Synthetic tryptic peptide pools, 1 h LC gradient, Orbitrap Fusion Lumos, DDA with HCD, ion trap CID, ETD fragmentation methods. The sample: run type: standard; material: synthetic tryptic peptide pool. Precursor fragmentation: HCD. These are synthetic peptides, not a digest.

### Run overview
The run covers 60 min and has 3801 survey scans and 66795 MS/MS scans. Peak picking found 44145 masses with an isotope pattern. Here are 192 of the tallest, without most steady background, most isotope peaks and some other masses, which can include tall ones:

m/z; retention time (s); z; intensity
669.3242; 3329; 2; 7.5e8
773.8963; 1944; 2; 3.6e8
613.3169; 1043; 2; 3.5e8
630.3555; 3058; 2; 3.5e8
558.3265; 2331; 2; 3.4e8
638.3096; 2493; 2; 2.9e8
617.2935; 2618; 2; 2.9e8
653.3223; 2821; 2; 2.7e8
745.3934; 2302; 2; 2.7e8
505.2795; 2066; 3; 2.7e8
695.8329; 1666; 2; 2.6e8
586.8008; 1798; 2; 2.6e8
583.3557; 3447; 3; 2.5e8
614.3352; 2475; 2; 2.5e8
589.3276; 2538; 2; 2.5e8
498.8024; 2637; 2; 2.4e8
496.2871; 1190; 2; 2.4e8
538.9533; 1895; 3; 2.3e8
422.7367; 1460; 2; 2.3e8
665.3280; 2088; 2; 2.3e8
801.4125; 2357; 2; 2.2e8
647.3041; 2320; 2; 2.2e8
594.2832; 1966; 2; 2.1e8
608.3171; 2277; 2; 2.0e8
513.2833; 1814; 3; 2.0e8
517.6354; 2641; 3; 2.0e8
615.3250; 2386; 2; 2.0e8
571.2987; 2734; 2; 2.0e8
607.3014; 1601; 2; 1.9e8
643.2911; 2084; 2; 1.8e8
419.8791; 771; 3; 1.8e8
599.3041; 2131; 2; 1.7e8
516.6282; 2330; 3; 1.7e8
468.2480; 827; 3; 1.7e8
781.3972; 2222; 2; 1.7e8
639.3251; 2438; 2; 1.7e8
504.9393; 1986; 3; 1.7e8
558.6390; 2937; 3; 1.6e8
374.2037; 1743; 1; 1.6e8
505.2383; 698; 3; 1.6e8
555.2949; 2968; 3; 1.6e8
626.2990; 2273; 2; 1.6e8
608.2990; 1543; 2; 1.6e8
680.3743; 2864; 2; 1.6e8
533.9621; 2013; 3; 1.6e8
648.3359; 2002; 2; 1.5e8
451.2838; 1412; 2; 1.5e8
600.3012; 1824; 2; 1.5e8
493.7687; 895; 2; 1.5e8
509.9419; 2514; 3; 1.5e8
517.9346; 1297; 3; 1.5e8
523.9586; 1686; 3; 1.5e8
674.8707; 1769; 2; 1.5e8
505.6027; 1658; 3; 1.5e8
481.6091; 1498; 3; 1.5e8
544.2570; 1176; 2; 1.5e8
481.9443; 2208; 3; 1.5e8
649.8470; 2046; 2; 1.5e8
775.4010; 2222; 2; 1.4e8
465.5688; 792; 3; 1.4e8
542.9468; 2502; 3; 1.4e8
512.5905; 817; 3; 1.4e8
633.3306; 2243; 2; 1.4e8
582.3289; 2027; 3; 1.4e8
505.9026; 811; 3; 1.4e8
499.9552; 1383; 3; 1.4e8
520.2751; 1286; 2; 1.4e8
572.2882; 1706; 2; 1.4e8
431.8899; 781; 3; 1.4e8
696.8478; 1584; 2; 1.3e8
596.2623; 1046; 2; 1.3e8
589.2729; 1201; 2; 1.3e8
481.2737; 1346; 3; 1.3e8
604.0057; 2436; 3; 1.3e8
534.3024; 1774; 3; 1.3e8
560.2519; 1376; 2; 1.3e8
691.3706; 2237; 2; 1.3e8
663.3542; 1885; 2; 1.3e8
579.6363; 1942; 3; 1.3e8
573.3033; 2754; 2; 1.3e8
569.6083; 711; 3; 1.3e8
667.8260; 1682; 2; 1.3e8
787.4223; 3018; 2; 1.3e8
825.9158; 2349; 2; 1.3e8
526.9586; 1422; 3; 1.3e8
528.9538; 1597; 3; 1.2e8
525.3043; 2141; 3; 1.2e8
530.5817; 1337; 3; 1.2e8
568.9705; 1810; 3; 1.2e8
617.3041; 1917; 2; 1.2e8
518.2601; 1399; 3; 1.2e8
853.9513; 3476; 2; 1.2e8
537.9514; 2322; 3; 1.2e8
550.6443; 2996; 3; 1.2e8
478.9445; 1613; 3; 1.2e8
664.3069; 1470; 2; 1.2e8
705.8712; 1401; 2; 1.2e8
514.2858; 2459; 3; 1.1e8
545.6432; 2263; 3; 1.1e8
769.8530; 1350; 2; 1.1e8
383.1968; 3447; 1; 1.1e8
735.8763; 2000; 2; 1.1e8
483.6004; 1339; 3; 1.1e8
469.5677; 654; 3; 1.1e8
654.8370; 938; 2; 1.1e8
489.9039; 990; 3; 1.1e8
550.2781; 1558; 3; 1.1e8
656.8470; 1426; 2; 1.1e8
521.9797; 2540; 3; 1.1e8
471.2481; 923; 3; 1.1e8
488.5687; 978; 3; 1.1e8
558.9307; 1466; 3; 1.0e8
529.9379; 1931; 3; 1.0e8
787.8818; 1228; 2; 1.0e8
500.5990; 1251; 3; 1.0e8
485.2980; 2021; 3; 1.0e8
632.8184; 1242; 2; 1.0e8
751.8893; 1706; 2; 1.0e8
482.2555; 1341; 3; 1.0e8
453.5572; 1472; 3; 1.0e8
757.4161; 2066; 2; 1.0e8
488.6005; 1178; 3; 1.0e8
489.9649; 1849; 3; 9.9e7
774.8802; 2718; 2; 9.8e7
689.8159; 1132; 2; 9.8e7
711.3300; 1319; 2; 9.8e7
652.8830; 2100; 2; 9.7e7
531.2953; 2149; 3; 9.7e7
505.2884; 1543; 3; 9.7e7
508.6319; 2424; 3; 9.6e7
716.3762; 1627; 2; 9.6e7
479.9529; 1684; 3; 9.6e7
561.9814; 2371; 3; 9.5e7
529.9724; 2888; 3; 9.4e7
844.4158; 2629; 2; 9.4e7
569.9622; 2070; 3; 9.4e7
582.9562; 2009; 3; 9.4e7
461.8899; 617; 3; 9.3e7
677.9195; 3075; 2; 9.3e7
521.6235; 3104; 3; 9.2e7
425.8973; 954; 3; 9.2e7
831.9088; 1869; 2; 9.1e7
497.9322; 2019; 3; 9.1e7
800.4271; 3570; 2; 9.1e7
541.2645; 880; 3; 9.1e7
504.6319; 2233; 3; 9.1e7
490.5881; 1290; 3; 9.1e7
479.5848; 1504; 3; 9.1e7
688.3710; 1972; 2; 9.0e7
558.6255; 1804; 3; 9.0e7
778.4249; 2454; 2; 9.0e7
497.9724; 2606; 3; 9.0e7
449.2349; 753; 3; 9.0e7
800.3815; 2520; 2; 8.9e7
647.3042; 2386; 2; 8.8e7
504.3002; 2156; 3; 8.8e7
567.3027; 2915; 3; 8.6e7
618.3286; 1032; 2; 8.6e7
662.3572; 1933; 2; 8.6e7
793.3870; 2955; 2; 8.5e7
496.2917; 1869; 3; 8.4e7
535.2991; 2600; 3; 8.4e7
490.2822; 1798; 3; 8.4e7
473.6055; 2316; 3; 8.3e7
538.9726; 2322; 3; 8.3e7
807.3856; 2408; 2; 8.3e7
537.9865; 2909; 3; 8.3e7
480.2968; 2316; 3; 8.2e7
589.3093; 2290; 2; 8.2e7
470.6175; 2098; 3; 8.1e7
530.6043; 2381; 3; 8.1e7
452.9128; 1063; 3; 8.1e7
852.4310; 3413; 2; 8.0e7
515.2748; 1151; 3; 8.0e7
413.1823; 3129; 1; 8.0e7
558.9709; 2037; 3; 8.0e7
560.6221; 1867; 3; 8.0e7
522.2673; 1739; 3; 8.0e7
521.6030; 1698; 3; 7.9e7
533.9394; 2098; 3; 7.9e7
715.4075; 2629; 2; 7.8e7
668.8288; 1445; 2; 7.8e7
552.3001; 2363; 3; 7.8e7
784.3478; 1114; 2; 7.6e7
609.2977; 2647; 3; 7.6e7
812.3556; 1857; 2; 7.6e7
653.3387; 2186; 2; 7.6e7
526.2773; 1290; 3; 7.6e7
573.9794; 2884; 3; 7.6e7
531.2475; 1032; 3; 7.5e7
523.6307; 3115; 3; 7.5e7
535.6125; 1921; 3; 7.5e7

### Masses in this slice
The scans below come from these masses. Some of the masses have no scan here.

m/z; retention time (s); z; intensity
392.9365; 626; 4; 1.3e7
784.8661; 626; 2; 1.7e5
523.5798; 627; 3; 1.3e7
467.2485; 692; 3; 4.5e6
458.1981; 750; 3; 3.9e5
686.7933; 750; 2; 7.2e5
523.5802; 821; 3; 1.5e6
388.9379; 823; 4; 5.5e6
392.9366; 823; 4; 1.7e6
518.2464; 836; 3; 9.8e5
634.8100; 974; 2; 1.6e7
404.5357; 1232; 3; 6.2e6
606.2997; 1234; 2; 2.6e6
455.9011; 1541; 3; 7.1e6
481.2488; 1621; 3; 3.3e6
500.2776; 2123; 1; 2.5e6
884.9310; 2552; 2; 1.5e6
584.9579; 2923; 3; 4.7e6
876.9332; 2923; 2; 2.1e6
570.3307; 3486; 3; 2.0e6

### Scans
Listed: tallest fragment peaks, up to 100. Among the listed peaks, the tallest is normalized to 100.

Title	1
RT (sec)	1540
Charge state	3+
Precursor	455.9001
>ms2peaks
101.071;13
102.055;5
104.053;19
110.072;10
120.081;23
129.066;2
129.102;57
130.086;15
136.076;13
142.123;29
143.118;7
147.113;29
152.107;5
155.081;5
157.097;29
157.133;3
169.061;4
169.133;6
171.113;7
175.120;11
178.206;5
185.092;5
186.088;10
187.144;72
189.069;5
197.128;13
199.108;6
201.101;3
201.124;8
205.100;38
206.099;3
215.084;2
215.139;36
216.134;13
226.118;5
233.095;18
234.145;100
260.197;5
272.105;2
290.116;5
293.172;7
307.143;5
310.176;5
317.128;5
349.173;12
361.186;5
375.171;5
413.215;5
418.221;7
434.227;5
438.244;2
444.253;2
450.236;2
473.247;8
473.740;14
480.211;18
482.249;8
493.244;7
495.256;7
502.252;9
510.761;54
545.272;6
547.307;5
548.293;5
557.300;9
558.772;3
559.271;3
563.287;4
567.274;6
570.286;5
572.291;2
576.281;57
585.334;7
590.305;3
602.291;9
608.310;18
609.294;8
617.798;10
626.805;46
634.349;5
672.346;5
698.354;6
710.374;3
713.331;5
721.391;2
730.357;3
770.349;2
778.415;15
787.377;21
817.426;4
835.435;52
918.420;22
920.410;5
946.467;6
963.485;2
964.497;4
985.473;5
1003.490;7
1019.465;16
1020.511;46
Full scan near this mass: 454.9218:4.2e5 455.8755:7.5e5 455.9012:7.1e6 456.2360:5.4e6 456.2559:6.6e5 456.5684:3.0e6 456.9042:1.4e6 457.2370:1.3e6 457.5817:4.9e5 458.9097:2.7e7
Top candidate: ITMGQGGIKMDSK
ID confidence: 99%
Explained peaks:
234.145	y2
187.144	a2
576.281	y11++
129.102	y1-H2O
510.761	y10++
835.435	y8
626.805	y12++
1020.511	y10
205.100	int(TM-CO)
215.139	b2
147.113	y1
104.053	imm M
608.310	y5
233.095	int(TM)
480.211	y4
130.086	y1-NH3
778.415	y7
473.740	y9-NH3++
197.128	b2-H2O
216.134	y2-H2O
101.071	imm Q
349.173	y3
186.088	int(GQ)
617.798	y12-H2O++
502.252	y10-NH3++
482.249	y9++
473.247	y9-H2O++
418.221	y8++
1003.490	y10-NH3
171.113	int(GI)
143.118	int(GI-CO)
567.274	y11-H2O++
946.467	y9-NH3
189.069	int(MG)
317.128	int(MGQ)
375.171	int(KMD)
290.116	int(TMG)
817.426	y8-H2O
215.084	int(TM-H2O)
721.391	y6
272.105	int(TMG-H2O)
963.485	y9

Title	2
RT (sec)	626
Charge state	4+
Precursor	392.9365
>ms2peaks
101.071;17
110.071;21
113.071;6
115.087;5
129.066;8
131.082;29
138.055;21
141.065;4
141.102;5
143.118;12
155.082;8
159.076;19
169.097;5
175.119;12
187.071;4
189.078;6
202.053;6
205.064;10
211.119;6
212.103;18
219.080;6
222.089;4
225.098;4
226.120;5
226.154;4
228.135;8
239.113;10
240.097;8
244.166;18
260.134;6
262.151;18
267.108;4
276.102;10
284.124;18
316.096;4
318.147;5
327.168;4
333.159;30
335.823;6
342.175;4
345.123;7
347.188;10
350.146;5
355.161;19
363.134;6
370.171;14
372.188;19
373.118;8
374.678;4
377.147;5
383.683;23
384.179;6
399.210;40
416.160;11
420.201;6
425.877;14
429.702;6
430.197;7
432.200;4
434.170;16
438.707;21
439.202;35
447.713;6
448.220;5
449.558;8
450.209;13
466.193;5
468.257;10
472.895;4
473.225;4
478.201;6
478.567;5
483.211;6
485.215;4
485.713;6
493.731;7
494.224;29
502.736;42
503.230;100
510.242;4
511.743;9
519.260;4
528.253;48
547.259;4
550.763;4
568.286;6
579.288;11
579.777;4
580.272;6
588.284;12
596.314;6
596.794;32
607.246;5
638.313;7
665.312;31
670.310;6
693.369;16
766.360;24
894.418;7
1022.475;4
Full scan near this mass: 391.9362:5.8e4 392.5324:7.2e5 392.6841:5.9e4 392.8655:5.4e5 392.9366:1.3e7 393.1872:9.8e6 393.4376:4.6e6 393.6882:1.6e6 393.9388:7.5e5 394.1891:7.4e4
Top candidate: ASAM(+15.99)GLQQTHEHSR
ID confidence: 99%
Explained peaks:
503.230	y8-NH3++
528.253	y4
502.736	y8-H2O++
399.210	y3
439.202	y7-NH3++
596.794	y10++
665.312	y5
333.159	y5++
131.082	a2
766.360	y6
383.683	y6++
438.707	y7-H2O++
110.071	imm H
159.076	b2
262.151	y2
212.103	b3-H2O
101.071	imm Q
434.170	b5
370.171	b5-CH4SO
588.284	y10-NH3++
175.119	y1
416.160	b5-H2O
276.102	int(AM(+15.99)G)
205.064	int(M(+15.99)G)
239.113	int(TH)
511.743	y8++
894.418	y7
638.313	y11-CH4SO++
447.713	y7++
363.134	int(SAM(+15.99)G)
219.080	int(AM(+15.99))
568.286	y9++
384.179	y6++ 13C
670.310	y11++
211.119	int(TH-CO)
448.220	y7++ 13C
318.147	int(M(+15.99)GL)
377.147	b4
510.242	y4-H2O
225.098	int(HS)
547.259	b6
1022.475	y8
141.065	b2-H2O
519.260	a6
267.108	int(HE)
374.678	y6-H2O++

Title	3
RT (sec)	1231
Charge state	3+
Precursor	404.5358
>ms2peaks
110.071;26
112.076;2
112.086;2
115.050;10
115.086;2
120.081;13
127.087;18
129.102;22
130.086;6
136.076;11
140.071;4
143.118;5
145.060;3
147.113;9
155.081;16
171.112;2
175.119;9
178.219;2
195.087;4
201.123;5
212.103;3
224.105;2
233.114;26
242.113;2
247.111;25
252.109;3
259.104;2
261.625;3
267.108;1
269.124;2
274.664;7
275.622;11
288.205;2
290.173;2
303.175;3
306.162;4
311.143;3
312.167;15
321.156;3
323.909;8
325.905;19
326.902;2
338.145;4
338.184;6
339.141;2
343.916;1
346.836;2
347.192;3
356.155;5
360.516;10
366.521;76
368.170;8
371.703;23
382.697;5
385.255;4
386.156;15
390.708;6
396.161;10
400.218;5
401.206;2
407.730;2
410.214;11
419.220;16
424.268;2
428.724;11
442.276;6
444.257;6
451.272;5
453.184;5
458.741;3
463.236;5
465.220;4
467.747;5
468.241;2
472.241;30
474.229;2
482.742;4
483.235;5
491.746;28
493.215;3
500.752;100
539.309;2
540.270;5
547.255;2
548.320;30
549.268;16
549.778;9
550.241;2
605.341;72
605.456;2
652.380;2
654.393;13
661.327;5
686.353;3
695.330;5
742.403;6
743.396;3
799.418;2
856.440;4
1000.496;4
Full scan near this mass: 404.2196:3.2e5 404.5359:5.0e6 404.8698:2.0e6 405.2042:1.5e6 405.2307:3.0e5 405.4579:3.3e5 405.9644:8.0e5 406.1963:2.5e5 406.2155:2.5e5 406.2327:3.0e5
Top candidate: GGPGSGGHGPLRY
ID confidence: 99%
Explained peaks:
500.752	y10++
366.521	y11+++
605.341	y5
548.320	y4
472.241	y9++
491.746	y10-H2O++
110.071	imm H
371.703	y6++
127.087	int(GP-CO)
155.081	int(GP)
428.724	y8++
136.076	imm Y
115.050	b2
274.664	y4++
338.184	y2
742.403	y6
451.272	y3
400.218	y7++
356.155	b5
463.236	y9-H2O++
540.270	y11-H2O++
1000.496	y10
856.440	y8
338.145	b5-H2O
195.087	int(GH)
493.215	int(PGSGGH)
212.103	b3
743.396	y6 13C
145.060	int(GS)
303.175	y5++
321.156	y2-NH3
252.109	int(GGH)
269.124	b4
259.104	int(GSGG)
224.105	int(PGS-H2O)
339.141	int(SGGH)
242.113	int(PGS)
112.086	imm R-NH3
799.418	y7
424.268	int(GPLR)

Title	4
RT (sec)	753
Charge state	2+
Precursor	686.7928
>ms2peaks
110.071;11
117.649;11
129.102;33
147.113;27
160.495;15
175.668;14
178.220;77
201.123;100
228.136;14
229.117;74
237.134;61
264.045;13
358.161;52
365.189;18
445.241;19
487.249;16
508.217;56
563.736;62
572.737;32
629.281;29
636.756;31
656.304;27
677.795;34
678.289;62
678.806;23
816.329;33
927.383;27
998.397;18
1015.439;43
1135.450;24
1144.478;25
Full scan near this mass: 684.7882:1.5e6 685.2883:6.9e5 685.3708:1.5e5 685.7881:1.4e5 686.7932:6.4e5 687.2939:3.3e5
Top candidate: DLEAQC(+57.02)HDQEK
ID confidence: 99%
Explained peaks:
201.123	a2
229.117	b2
678.289	prec-NH3++
563.736	y9-H2O++
508.217	y8++
358.161	b3
1015.439	y8
677.795	prec-H2O++
129.102	y1-H2O
816.329	y6
572.737	y9++
629.281	y10++
147.113	y1
656.304	y5
1144.478	y9
998.397	y8-NH3
110.071	imm H

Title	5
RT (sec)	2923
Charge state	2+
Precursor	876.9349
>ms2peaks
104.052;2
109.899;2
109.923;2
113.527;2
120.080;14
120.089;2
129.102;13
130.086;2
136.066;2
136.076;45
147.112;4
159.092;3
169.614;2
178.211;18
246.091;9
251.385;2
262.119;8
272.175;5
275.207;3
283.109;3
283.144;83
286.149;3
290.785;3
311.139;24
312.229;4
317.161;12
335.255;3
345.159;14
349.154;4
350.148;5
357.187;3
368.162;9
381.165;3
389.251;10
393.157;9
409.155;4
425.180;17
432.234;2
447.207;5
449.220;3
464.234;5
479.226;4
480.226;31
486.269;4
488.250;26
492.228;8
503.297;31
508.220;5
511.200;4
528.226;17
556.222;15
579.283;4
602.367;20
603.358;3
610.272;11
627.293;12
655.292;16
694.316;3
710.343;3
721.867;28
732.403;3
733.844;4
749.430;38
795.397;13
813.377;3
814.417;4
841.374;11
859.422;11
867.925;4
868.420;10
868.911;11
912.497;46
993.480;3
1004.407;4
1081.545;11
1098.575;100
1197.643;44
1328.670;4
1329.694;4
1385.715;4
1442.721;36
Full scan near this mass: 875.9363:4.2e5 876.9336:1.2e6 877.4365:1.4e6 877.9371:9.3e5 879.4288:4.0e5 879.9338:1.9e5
Top candidate: YFGGMVWYFVNNKK
ID confidence: 99%
Explained peaks:
1098.575	y8
283.144	a2
912.497	y7
136.076	imm Y
1197.643	y9
749.430	y6
1442.721	y12
503.297	y4
721.867	y12++
311.139	b2
602.367	y5
528.226	a5
425.180	b4
655.292	b6
556.222	b5
345.159	int(GGMV)
120.080	imm F
795.397	y13++
129.102	y1-H2O
627.293	a6
1081.545	y8-NH3
841.374	b7
868.911	prec-NH3++ 13C
868.420	prec-NH3++
389.251	y3
393.157	int(FGGM)
246.091	int(GGM)
368.162	b3
262.119	int(FGG)
350.148	b3-H2O
1329.694	y10 13C
1328.670	y10
147.112	y1
486.269	y4-NH3
1385.715	y11
867.925	prec-H2O++
732.403	y6-NH3
159.092	imm W
275.207	y2
357.187	int(NNK)
813.377	a7
449.220	int(VWY)
130.086	y1-NH3
104.052	imm M

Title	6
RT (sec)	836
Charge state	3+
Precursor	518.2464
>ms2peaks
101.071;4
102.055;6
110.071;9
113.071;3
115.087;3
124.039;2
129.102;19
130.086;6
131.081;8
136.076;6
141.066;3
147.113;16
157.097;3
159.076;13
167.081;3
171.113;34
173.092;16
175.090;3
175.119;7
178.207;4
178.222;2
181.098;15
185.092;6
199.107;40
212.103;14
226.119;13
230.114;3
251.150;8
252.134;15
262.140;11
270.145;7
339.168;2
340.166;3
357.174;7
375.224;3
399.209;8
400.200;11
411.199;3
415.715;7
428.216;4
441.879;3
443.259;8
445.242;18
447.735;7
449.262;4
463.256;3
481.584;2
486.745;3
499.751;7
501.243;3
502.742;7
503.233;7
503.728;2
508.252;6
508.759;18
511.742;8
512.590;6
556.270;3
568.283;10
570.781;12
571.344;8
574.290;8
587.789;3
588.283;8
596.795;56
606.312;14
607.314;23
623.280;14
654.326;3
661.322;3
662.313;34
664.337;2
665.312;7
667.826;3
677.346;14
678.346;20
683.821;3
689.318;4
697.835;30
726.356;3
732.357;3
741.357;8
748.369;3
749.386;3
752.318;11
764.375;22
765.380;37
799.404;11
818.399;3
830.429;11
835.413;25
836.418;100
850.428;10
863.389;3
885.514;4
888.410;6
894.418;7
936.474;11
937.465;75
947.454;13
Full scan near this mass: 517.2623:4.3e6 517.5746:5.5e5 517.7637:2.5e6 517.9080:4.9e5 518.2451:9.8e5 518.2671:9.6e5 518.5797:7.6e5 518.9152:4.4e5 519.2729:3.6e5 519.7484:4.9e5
Relative to scan 2, this peptide measures about 16.00 Da lighter. Shared peaks include scan 2's b2, y1, y3, y5, y7, y8++, y9++ and y10++. Shifted by that mass, divided by the ion's charge: scan 2's y11++ to 662.313.
Top candidate: ASAMGLQQTHEHSR
ID confidence: 99%
Explained peaks:
596.795	y10++
662.313	y11++
697.835	y12++
212.103	b3-H2O
159.076	b2
568.283	y9++
110.071	imm H
131.081	a2
399.209	y3
511.742	y8++
588.283	y10-NH3++
502.742	y8-H2O++
175.119	y1
894.418	y7
503.233	y8-NH3++
665.312	y5
102.055	imm E
101.071	imm Q
689.318	y12-NH3++
587.789	y10-H2O++
141.066	b2-H2O
441.879	y11+++
230.114	b3
503.728	y8-NH3++ 13C

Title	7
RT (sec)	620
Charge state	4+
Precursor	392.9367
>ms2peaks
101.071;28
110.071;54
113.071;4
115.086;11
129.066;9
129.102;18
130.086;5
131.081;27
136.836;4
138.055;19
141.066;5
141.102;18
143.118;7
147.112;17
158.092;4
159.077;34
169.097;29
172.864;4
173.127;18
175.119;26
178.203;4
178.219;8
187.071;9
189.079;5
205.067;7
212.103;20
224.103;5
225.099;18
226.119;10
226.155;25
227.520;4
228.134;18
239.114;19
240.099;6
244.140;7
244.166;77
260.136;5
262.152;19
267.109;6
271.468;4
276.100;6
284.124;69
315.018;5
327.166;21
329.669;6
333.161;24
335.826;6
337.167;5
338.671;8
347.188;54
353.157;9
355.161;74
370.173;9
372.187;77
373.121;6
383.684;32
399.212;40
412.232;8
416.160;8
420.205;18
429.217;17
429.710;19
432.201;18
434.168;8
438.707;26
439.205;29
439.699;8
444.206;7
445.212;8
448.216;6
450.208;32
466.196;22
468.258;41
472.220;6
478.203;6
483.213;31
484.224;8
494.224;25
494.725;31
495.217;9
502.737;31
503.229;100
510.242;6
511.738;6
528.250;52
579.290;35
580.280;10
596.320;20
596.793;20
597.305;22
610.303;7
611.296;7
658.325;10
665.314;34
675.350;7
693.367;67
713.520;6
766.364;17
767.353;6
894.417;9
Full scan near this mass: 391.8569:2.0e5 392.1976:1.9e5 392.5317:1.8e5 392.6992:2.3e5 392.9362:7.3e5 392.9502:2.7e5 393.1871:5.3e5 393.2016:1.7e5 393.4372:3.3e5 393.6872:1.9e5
The same precursor as scan 2 and at about the same time. The peaks in common include that scan's y4, y5, y5++, y6, y6++, y7, y8++ and y10++.
Top candidate: ASAM(+15.99)GLQQTHEHSR
ID confidence: 99%
Explained peaks:
503.229	y8-NH3++
110.071	imm H
528.250	y4
399.212	y3
665.314	y5
159.077	b2
383.684	y6++
502.737	y8-H2O++
439.205	y7-NH3++
101.071	imm Q
131.081	a2
175.119	y1
438.707	y7-H2O++
333.161	y5++
597.305	y10++ 13C
212.103	b3-H2O
596.793	y10++
262.152	y2
766.364	y6
370.173	b5-CH4SO
894.417	y7
434.168	b5
416.160	b5-H2O
244.140	y2-H2O
511.738	y8++
276.100	int(AM(+15.99)G)
510.242	y4-H2O
141.066	b2-H2O
158.092	y1-NH3

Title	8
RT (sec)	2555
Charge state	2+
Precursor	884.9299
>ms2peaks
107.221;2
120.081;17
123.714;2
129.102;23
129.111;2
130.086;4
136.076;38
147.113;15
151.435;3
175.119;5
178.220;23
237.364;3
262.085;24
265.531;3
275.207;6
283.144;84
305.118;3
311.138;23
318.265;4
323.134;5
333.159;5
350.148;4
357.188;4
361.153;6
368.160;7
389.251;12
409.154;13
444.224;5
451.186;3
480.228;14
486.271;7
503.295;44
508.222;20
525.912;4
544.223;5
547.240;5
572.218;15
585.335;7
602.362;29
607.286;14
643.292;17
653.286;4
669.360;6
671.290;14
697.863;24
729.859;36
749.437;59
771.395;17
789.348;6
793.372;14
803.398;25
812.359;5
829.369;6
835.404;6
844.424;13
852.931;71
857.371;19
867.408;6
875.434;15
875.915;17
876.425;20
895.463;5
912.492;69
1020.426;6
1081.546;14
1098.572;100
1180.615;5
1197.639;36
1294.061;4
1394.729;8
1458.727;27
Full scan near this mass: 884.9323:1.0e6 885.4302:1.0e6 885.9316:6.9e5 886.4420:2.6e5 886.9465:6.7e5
Compared with scan 5, this peptide measures about 15.99 Da heavier. Recurring here: that scan's y2, y3, y4, y5, y6, y7, y8 and y9. Shifted by that mass, divided by the ion's charge: that scan's b5 to 572.218, b6 to 671.290, b7 to 857.371, y12 to 1458.727, y12++ to 729.859.
Top candidate: YFGGM(+15.99)VWYFVNNKK
ID confidence: 99%
Explained peaks:
1098.572	y8
283.144	a2
852.931	prec-CH4SO++
912.492	y7
749.437	y6
503.295	y4
136.076	imm Y
1197.639	y9
729.859	y12++
602.362	y5
1458.727	y12
803.398	y13++
697.863	y12-CH4SO++
262.085	int(GGM(+15.99))
129.102	y1-H2O
311.138	b2
876.425	prec-NH3++
508.222	b5-CH4SO
857.371	b7
120.081	imm F
875.915	prec-H2O++
643.292	a6
771.395	y13-CH4SO++
147.113	y1
572.218	b5
793.372	b7-CH4SO
671.290	b6
1081.546	y8-NH3
607.286	b6-CH4SO
409.154	int(FGGM(+15.99))
389.251	y3
1394.729	y12-CH4SO
486.271	y4-NH3
585.335	y5-NH3
368.160	b3
1020.426	b8
829.369	a7
361.153	int(GGM(+15.99)V)
275.207	y2
895.463	y7-NH3
1180.615	y9-NH3
544.223	a5
357.188	int(NNK)
350.148	b3-H2O
130.086	y1-NH3

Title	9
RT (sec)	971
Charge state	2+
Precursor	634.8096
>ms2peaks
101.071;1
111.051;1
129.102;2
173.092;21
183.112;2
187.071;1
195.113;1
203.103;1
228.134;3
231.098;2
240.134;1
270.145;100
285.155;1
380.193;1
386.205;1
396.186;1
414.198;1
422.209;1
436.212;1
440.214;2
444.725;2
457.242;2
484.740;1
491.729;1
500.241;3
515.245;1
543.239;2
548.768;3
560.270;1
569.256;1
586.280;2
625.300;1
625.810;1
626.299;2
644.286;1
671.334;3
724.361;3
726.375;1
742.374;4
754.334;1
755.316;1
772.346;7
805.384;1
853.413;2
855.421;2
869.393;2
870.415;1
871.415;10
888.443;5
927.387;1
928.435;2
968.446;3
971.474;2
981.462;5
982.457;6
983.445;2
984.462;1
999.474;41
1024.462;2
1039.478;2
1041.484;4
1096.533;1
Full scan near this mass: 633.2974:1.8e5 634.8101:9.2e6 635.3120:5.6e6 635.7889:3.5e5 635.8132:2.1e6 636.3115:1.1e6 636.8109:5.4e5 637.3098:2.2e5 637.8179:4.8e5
Top candidate: AGVGEEKAEQPPG
ID confidence: 99%
Explained peaks:
270.145	y3
999.474	b10
173.092	y2
871.415	b9
982.457	b10-NH3
981.462	b10-H2O
1041.484	y10
742.374	b8
671.334	b7
500.241	b10++
228.134	b3
724.361	b8-H2O
548.768	b11++
855.421	y8
457.242	int(KAEQ)
543.239	b6
626.299	prec-NH3++
1024.462	y10-NH3
971.474	a10
983.445	b10-NH3 13C
436.212	b9++
515.245	a6
380.193	y4-H2O
414.198	b5
1096.533	b11
101.071	a2
491.729	b10-NH3++
726.375	y7
195.113	int(PP)
386.205	a5
187.071	int(GE)
285.155	b4
625.810	prec-H2O++
984.462	y9
396.186	b5-H2O

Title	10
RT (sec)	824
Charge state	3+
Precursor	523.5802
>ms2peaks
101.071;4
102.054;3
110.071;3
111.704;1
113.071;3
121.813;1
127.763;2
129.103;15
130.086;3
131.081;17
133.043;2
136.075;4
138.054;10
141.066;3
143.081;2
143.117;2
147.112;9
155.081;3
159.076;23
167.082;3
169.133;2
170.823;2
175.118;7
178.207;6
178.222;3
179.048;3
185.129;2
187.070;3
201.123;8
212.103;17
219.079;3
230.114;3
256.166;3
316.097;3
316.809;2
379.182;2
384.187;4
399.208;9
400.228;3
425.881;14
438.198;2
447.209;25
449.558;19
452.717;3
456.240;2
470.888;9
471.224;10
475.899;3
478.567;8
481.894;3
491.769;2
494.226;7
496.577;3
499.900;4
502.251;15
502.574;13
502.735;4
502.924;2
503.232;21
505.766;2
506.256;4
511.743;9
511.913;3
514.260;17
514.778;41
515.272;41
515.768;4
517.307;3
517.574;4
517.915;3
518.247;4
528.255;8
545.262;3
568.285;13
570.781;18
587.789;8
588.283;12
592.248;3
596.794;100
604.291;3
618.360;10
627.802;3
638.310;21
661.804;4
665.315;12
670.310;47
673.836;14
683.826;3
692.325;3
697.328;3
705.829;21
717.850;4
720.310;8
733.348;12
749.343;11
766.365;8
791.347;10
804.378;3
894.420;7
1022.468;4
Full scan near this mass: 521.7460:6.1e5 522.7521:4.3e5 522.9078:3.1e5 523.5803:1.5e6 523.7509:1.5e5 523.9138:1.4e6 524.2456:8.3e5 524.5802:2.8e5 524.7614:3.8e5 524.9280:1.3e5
Same neutral mass as scan 7, at another charge, but 3 min later. Shared peaks include scan 7's y1, y3, y4, y5, y6, y7, y8++ and y10++.
Top candidate: ASAM(+15.99)GLQQTHEHSR
ID confidence: 99%
Explained peaks:
596.794	y10++
670.310	y11++
447.209	y11+++
159.076	b2
705.829	y12++
503.232	y8-NH3++
638.310	y11-CH4SO++
212.103	b3-H2O
131.081	a2
502.251	prec-CH4SO+++
673.836	y12-CH4SO++
568.285	y9++
665.315	y5
588.283	y10-NH3++
749.343	y13++
471.224	y12+++ 13C
399.208	y3
470.888	y12+++
511.743	y8++
528.255	y4
587.789	y10-H2O++
766.365	y6
175.118	y1
894.420	y7
502.735	y8-H2O++
518.247	prec-H2O+++ 13C2
101.071	imm Q
517.574	prec-H2O+++
499.900	y13+++
661.804	y11-NH3++
1022.468	y8
219.079	int(AM(+15.99))
110.071	imm H
102.054	imm E
141.066	b2-H2O
697.328	y12-NH3++
517.915	prec-H2O+++ 13C
230.114	b3

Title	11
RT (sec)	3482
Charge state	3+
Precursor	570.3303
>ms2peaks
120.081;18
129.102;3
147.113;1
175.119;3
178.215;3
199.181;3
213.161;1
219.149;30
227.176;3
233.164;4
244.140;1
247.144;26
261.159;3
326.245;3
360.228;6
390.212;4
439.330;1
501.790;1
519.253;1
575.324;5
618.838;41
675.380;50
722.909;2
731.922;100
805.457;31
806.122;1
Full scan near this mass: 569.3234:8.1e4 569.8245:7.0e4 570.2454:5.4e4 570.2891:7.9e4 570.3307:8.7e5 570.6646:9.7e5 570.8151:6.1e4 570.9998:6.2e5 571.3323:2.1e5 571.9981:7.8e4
Top candidate: VFLLSFIRTLESQR
ID confidence: 99%
Explained peaks:
731.922	y12++
675.380	y11++
618.838	y10++
805.457	y13++
219.149	a2
247.144	b2
120.081	imm F
360.228	b3
575.324	y9++
390.212	y3
233.164	int(FL-CO)
199.181	int(LL-CO)
175.119	y1
227.176	int(LL)
261.159	int(FL)
519.253	y4
501.790	y8++

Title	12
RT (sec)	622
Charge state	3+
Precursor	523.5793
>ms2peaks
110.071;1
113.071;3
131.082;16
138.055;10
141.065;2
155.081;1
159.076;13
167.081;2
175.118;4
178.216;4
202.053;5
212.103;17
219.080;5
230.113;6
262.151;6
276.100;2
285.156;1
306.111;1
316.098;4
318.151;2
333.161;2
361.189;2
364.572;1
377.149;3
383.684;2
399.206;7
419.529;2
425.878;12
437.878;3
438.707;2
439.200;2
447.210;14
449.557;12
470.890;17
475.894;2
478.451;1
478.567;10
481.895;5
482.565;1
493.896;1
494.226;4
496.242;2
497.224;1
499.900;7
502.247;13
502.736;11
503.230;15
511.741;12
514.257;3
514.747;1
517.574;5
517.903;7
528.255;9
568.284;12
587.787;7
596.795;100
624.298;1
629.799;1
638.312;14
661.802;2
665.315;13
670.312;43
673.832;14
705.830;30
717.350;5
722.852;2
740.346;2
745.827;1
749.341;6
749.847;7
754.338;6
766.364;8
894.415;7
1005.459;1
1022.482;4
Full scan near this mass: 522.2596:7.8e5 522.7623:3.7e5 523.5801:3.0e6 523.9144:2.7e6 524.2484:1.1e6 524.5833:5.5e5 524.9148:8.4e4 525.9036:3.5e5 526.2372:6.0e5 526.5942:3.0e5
The same neutral mass as scan 2, in a different charge state and at about the same time. The peaks in common include that scan's y6, y6++, y7, y8, y8++, y9++, y10++ and y11++.
Top candidate: ASAM(+15.99)GLQQTHEHSR
ID confidence: 99%
Explained peaks:
596.795	y10++
670.312	y11++
705.830	y12++
212.103	b3-H2O
470.890	y12+++
131.082	a2
503.230	y8-NH3++
638.312	y11-CH4SO++
447.210	y11+++
673.832	y12-CH4SO++
502.247	prec-CH4SO+++
665.315	y5
159.076	b2
568.284	y9++
511.741	y8++
502.736	y8-H2O++
528.255	y4
766.364	y6
749.847	y13++ 13C
399.206	y3
894.415	y7
499.900	y13+++
517.903	prec-NH3+++
587.787	y10-H2O++
749.341	y13++
262.151	y2
230.113	b3
219.080	int(AM(+15.99))
717.350	y13-CH4SO++
517.574	prec-H2O+++
1022.482	y8
175.118	y1
377.149	b4
383.684	y6++
661.802	y11-NH3++
439.200	y7-NH3++
438.707	y7-H2O++
141.065	b2-H2O
333.161	y5++
740.346	y13-H2O++
276.100	int(AM(+15.99)G)
318.151	int(M(+15.99)GL)
1005.459	y8-NH3
306.111	int(SAM(+15.99))
110.071	imm H

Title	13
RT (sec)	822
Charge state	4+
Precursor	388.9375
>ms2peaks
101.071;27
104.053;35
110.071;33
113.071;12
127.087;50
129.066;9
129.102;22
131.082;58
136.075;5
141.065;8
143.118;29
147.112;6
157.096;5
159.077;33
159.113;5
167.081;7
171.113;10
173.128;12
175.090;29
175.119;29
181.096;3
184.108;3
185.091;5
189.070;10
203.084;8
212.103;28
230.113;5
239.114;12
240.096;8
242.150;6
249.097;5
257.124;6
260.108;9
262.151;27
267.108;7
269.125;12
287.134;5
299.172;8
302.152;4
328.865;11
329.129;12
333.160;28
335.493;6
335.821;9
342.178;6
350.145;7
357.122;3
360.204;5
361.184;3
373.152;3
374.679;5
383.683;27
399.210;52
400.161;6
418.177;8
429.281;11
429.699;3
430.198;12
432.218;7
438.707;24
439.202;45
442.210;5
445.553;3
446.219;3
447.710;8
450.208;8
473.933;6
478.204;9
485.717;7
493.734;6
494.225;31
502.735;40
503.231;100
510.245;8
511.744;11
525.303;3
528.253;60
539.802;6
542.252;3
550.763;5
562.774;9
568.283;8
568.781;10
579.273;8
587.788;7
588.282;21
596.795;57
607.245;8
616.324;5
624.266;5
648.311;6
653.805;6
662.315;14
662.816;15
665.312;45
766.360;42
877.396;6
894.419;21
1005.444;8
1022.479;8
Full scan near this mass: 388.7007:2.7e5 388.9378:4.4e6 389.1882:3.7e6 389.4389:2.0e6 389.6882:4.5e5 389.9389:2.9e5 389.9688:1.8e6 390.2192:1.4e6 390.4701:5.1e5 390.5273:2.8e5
Same neutral mass as scan 6, at another charge and at about the same time. The peaks in common include scan 6's y1, y3, y5, y7, y8++, y9++, y10++ and y11++.
Top candidate: ASAMGLQQTHEHSR
ID confidence: 99%
Explained peaks:
503.231	y8-NH3++
528.253	y4
131.082	a2
596.795	y10++
399.210	y3
665.312	y5
439.202	y7-NH3++
766.360	y6
502.735	y8-H2O++
104.053	imm M
159.077	b2
110.071	imm H
175.090	int(AM-CO)
143.118	int(GL-CO)
175.119	y1
212.103	b3-H2O
333.160	y5++
262.151	y2
101.071	imm Q
383.683	y6++
438.707	y7-H2O++
894.419	y7
588.282	y10-NH3++
662.816	y11++ 13C
662.315	y11++
239.114	int(TH)
511.744	y8++
189.070	int(MG)
171.113	int(GL)
568.781	y9++ 13C
260.108	int(AMG)
1022.479	y8
1005.444	y8-NH3
568.283	y9++
299.172	int(GLQ)
447.710	y7++
141.065	b2-H2O
510.245	y4-H2O
418.177	b5
203.084	int(AM)
587.788	y10-H2O++
267.108	int(HE)
653.805	y11-NH3++
877.396	y7-NH3
400.161	b5-H2O
242.150	int(LQ)
257.124	int(QQ)
374.679	y6-H2O++
230.113	b3
249.097	int(HE-H2O)
302.152	int(MGL)

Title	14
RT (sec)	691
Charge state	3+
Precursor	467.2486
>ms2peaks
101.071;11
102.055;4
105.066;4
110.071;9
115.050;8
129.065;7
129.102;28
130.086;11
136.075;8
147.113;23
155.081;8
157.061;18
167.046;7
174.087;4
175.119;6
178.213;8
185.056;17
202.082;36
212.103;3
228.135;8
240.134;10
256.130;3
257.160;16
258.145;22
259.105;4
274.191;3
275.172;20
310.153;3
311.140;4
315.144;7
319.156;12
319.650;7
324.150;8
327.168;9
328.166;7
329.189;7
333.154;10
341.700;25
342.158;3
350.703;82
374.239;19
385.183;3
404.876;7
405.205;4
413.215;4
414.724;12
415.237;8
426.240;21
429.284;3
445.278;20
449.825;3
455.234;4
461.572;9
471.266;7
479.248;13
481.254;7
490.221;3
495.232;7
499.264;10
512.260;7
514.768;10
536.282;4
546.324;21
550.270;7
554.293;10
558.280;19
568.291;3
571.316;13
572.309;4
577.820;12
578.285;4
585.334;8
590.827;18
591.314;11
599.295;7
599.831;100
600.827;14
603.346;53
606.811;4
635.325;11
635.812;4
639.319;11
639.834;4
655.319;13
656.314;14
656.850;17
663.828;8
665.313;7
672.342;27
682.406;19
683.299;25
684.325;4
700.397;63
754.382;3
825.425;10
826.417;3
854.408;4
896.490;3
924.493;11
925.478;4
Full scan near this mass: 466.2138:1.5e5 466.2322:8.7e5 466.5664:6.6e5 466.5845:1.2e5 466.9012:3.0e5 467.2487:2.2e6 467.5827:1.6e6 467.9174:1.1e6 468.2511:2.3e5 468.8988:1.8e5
Top candidate: SNGPRSTPGTAVQK
ID confidence: 99%
Explained peaks:
599.831	y12++
350.703	y7++
700.397	y7
603.346	y6
202.082	b2
129.102	y1-H2O
683.299	b7-NH3
341.700	y7-H2O++
147.113	y1
258.145	y2-NH3
426.240	int(PGTAV)
546.324	y5
445.278	y4
275.172	y2
374.239	y3
590.827	y12-H2O++
185.056	b2-NH3
656.850	y13++
257.160	y2-H2O
571.316	y11++
591.314	y12-NH3++
130.086	y1-NH3
101.071	imm Q
554.293	int(PGTAVQ)
327.168	int(PGTA)
461.572	prec-NH3+++
155.081	int(GP)
228.135	int(VQ)
585.334	y6-H2O
512.260	b5
599.295	b6
495.232	b5-NH3
854.408	b9
259.105	b3
174.087	a2
342.158	b7-NH3++
826.417	a9
256.130	int(TPG)

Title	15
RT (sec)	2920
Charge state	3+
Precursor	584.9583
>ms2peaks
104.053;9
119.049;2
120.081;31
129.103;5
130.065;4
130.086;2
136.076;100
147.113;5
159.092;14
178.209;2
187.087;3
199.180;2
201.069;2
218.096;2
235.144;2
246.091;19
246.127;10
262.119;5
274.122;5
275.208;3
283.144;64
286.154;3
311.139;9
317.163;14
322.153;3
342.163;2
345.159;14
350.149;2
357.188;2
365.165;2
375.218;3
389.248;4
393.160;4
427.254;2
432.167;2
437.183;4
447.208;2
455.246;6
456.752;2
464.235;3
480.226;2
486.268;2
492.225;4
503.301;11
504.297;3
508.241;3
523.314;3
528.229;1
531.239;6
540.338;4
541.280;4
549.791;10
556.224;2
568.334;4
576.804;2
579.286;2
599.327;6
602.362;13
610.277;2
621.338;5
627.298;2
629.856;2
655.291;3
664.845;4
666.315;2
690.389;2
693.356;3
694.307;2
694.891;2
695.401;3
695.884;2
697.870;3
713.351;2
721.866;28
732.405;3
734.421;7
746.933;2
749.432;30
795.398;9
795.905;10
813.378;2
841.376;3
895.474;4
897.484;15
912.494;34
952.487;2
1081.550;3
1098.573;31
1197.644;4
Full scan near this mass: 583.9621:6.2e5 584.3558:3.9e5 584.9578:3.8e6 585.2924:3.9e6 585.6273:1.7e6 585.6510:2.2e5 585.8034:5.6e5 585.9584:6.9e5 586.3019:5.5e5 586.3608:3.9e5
The same neutral mass as scan 5, at another charge and at about the same time. The peaks in common include scan 5's y3, y5, y6, y7, y8, y9, y12++ and y13++.
Top candidate: YFGGMVWYFVNNKK
ID confidence: 99%
Explained peaks:
136.076	imm Y
283.144	a2
912.494	y7
120.081	imm F
1098.573	y8
749.432	y6
721.866	y12++
246.091	int(GGM)
345.159	int(GGMV)
159.092	imm W
602.362	y5
795.905	y13++ 13C
549.791	y8++
104.053	imm M
795.398	y13++
311.139	b2
599.327	y9++
129.103	y1-H2O
262.119	int(FGG)
147.113	y1
1197.644	y9
393.160	int(FGGM)
389.248	y3
895.474	y7-NH3
664.845	y10++
541.280	y8-NH3++
655.291	b6
286.154	int(VW)
732.405	y6-NH3
1081.550	y8-NH3
841.376	b7
275.208	y2
693.356	y11++
375.218	y6++
456.752	y7++
556.224	b5
486.268	y4-NH3
350.149	b3-H2O
130.086	y1-NH3
627.298	a6
579.286	prec-NH3+++
357.188	int(NNK)
713.351	y12-NH3++
813.378	a7
528.229	a5

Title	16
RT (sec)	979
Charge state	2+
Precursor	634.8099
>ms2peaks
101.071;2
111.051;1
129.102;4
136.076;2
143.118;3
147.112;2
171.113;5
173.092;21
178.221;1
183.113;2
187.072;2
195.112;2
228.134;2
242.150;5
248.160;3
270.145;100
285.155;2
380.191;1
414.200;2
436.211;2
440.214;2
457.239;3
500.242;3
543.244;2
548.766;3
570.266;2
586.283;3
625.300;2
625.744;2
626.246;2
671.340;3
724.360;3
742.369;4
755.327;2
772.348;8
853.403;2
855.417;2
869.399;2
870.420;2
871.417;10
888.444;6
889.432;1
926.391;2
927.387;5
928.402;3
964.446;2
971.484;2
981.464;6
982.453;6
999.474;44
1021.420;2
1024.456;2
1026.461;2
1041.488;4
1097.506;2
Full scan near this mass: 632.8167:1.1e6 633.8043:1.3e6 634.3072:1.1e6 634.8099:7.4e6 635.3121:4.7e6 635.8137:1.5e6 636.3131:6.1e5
The same precursor as scan 9 and at about the same time. Recurring here: that scan's b9++, b10, b10++, b11++, y2, y3, y8 and y10.
Top candidate: AGVGEEKAEQPPG
ID confidence: 99%
Explained peaks:
270.145	y3
999.474	b10
173.092	y2
871.417	b9
982.453	b10-NH3
981.464	b10-H2O
1041.488	y10
742.369	b8
671.340	b7
457.239	int(KAEQ)
500.242	b10++
548.766	b11++
724.360	b8-H2O
855.417	y8
543.244	b6
228.134	b3
1024.456	y10-NH3
414.200	b5
853.403	b9-H2O
285.155	b4
187.072	int(GE)
195.112	int(PP)
971.484	a10
436.211	b9++
101.071	a2
380.191	y4-H2O

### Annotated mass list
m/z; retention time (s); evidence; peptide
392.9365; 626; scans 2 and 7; ASAM(+15.99)GLQQTHEHSR
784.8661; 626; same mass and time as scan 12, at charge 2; ASAM(+15.99)GLQQTHEHSR
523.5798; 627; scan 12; ASAM(+15.99)GLQQTHEHSR
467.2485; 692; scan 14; SNGPRSTPGTAVQK
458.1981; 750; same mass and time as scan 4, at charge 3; DLEAQC(+57.02)HDQEK
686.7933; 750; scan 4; DLEAQC(+57.02)HDQEK
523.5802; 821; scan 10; ASAM(+15.99)GLQQTHEHSR
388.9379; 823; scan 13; ASAMGLQQTHEHSR
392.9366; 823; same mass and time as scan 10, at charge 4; ASAM(+15.99)GLQQTHEHSR
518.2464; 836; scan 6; ASAMGLQQTHEHSR
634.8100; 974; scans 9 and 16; AGVGEEKAEQPPG
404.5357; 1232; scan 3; GGPGSGGHGPLRY
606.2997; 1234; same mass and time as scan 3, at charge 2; GGPGSGGHGPLRY
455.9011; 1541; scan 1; ITMGQGGIKMDSK
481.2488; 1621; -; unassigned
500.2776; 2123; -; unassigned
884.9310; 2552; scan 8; YFGGM(+15.99)VWYFVNNKK
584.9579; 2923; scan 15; YFGGMVWYFVNNKK
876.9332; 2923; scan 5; YFGGMVWYFVNNKK
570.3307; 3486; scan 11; VFLLSFIRTLESQR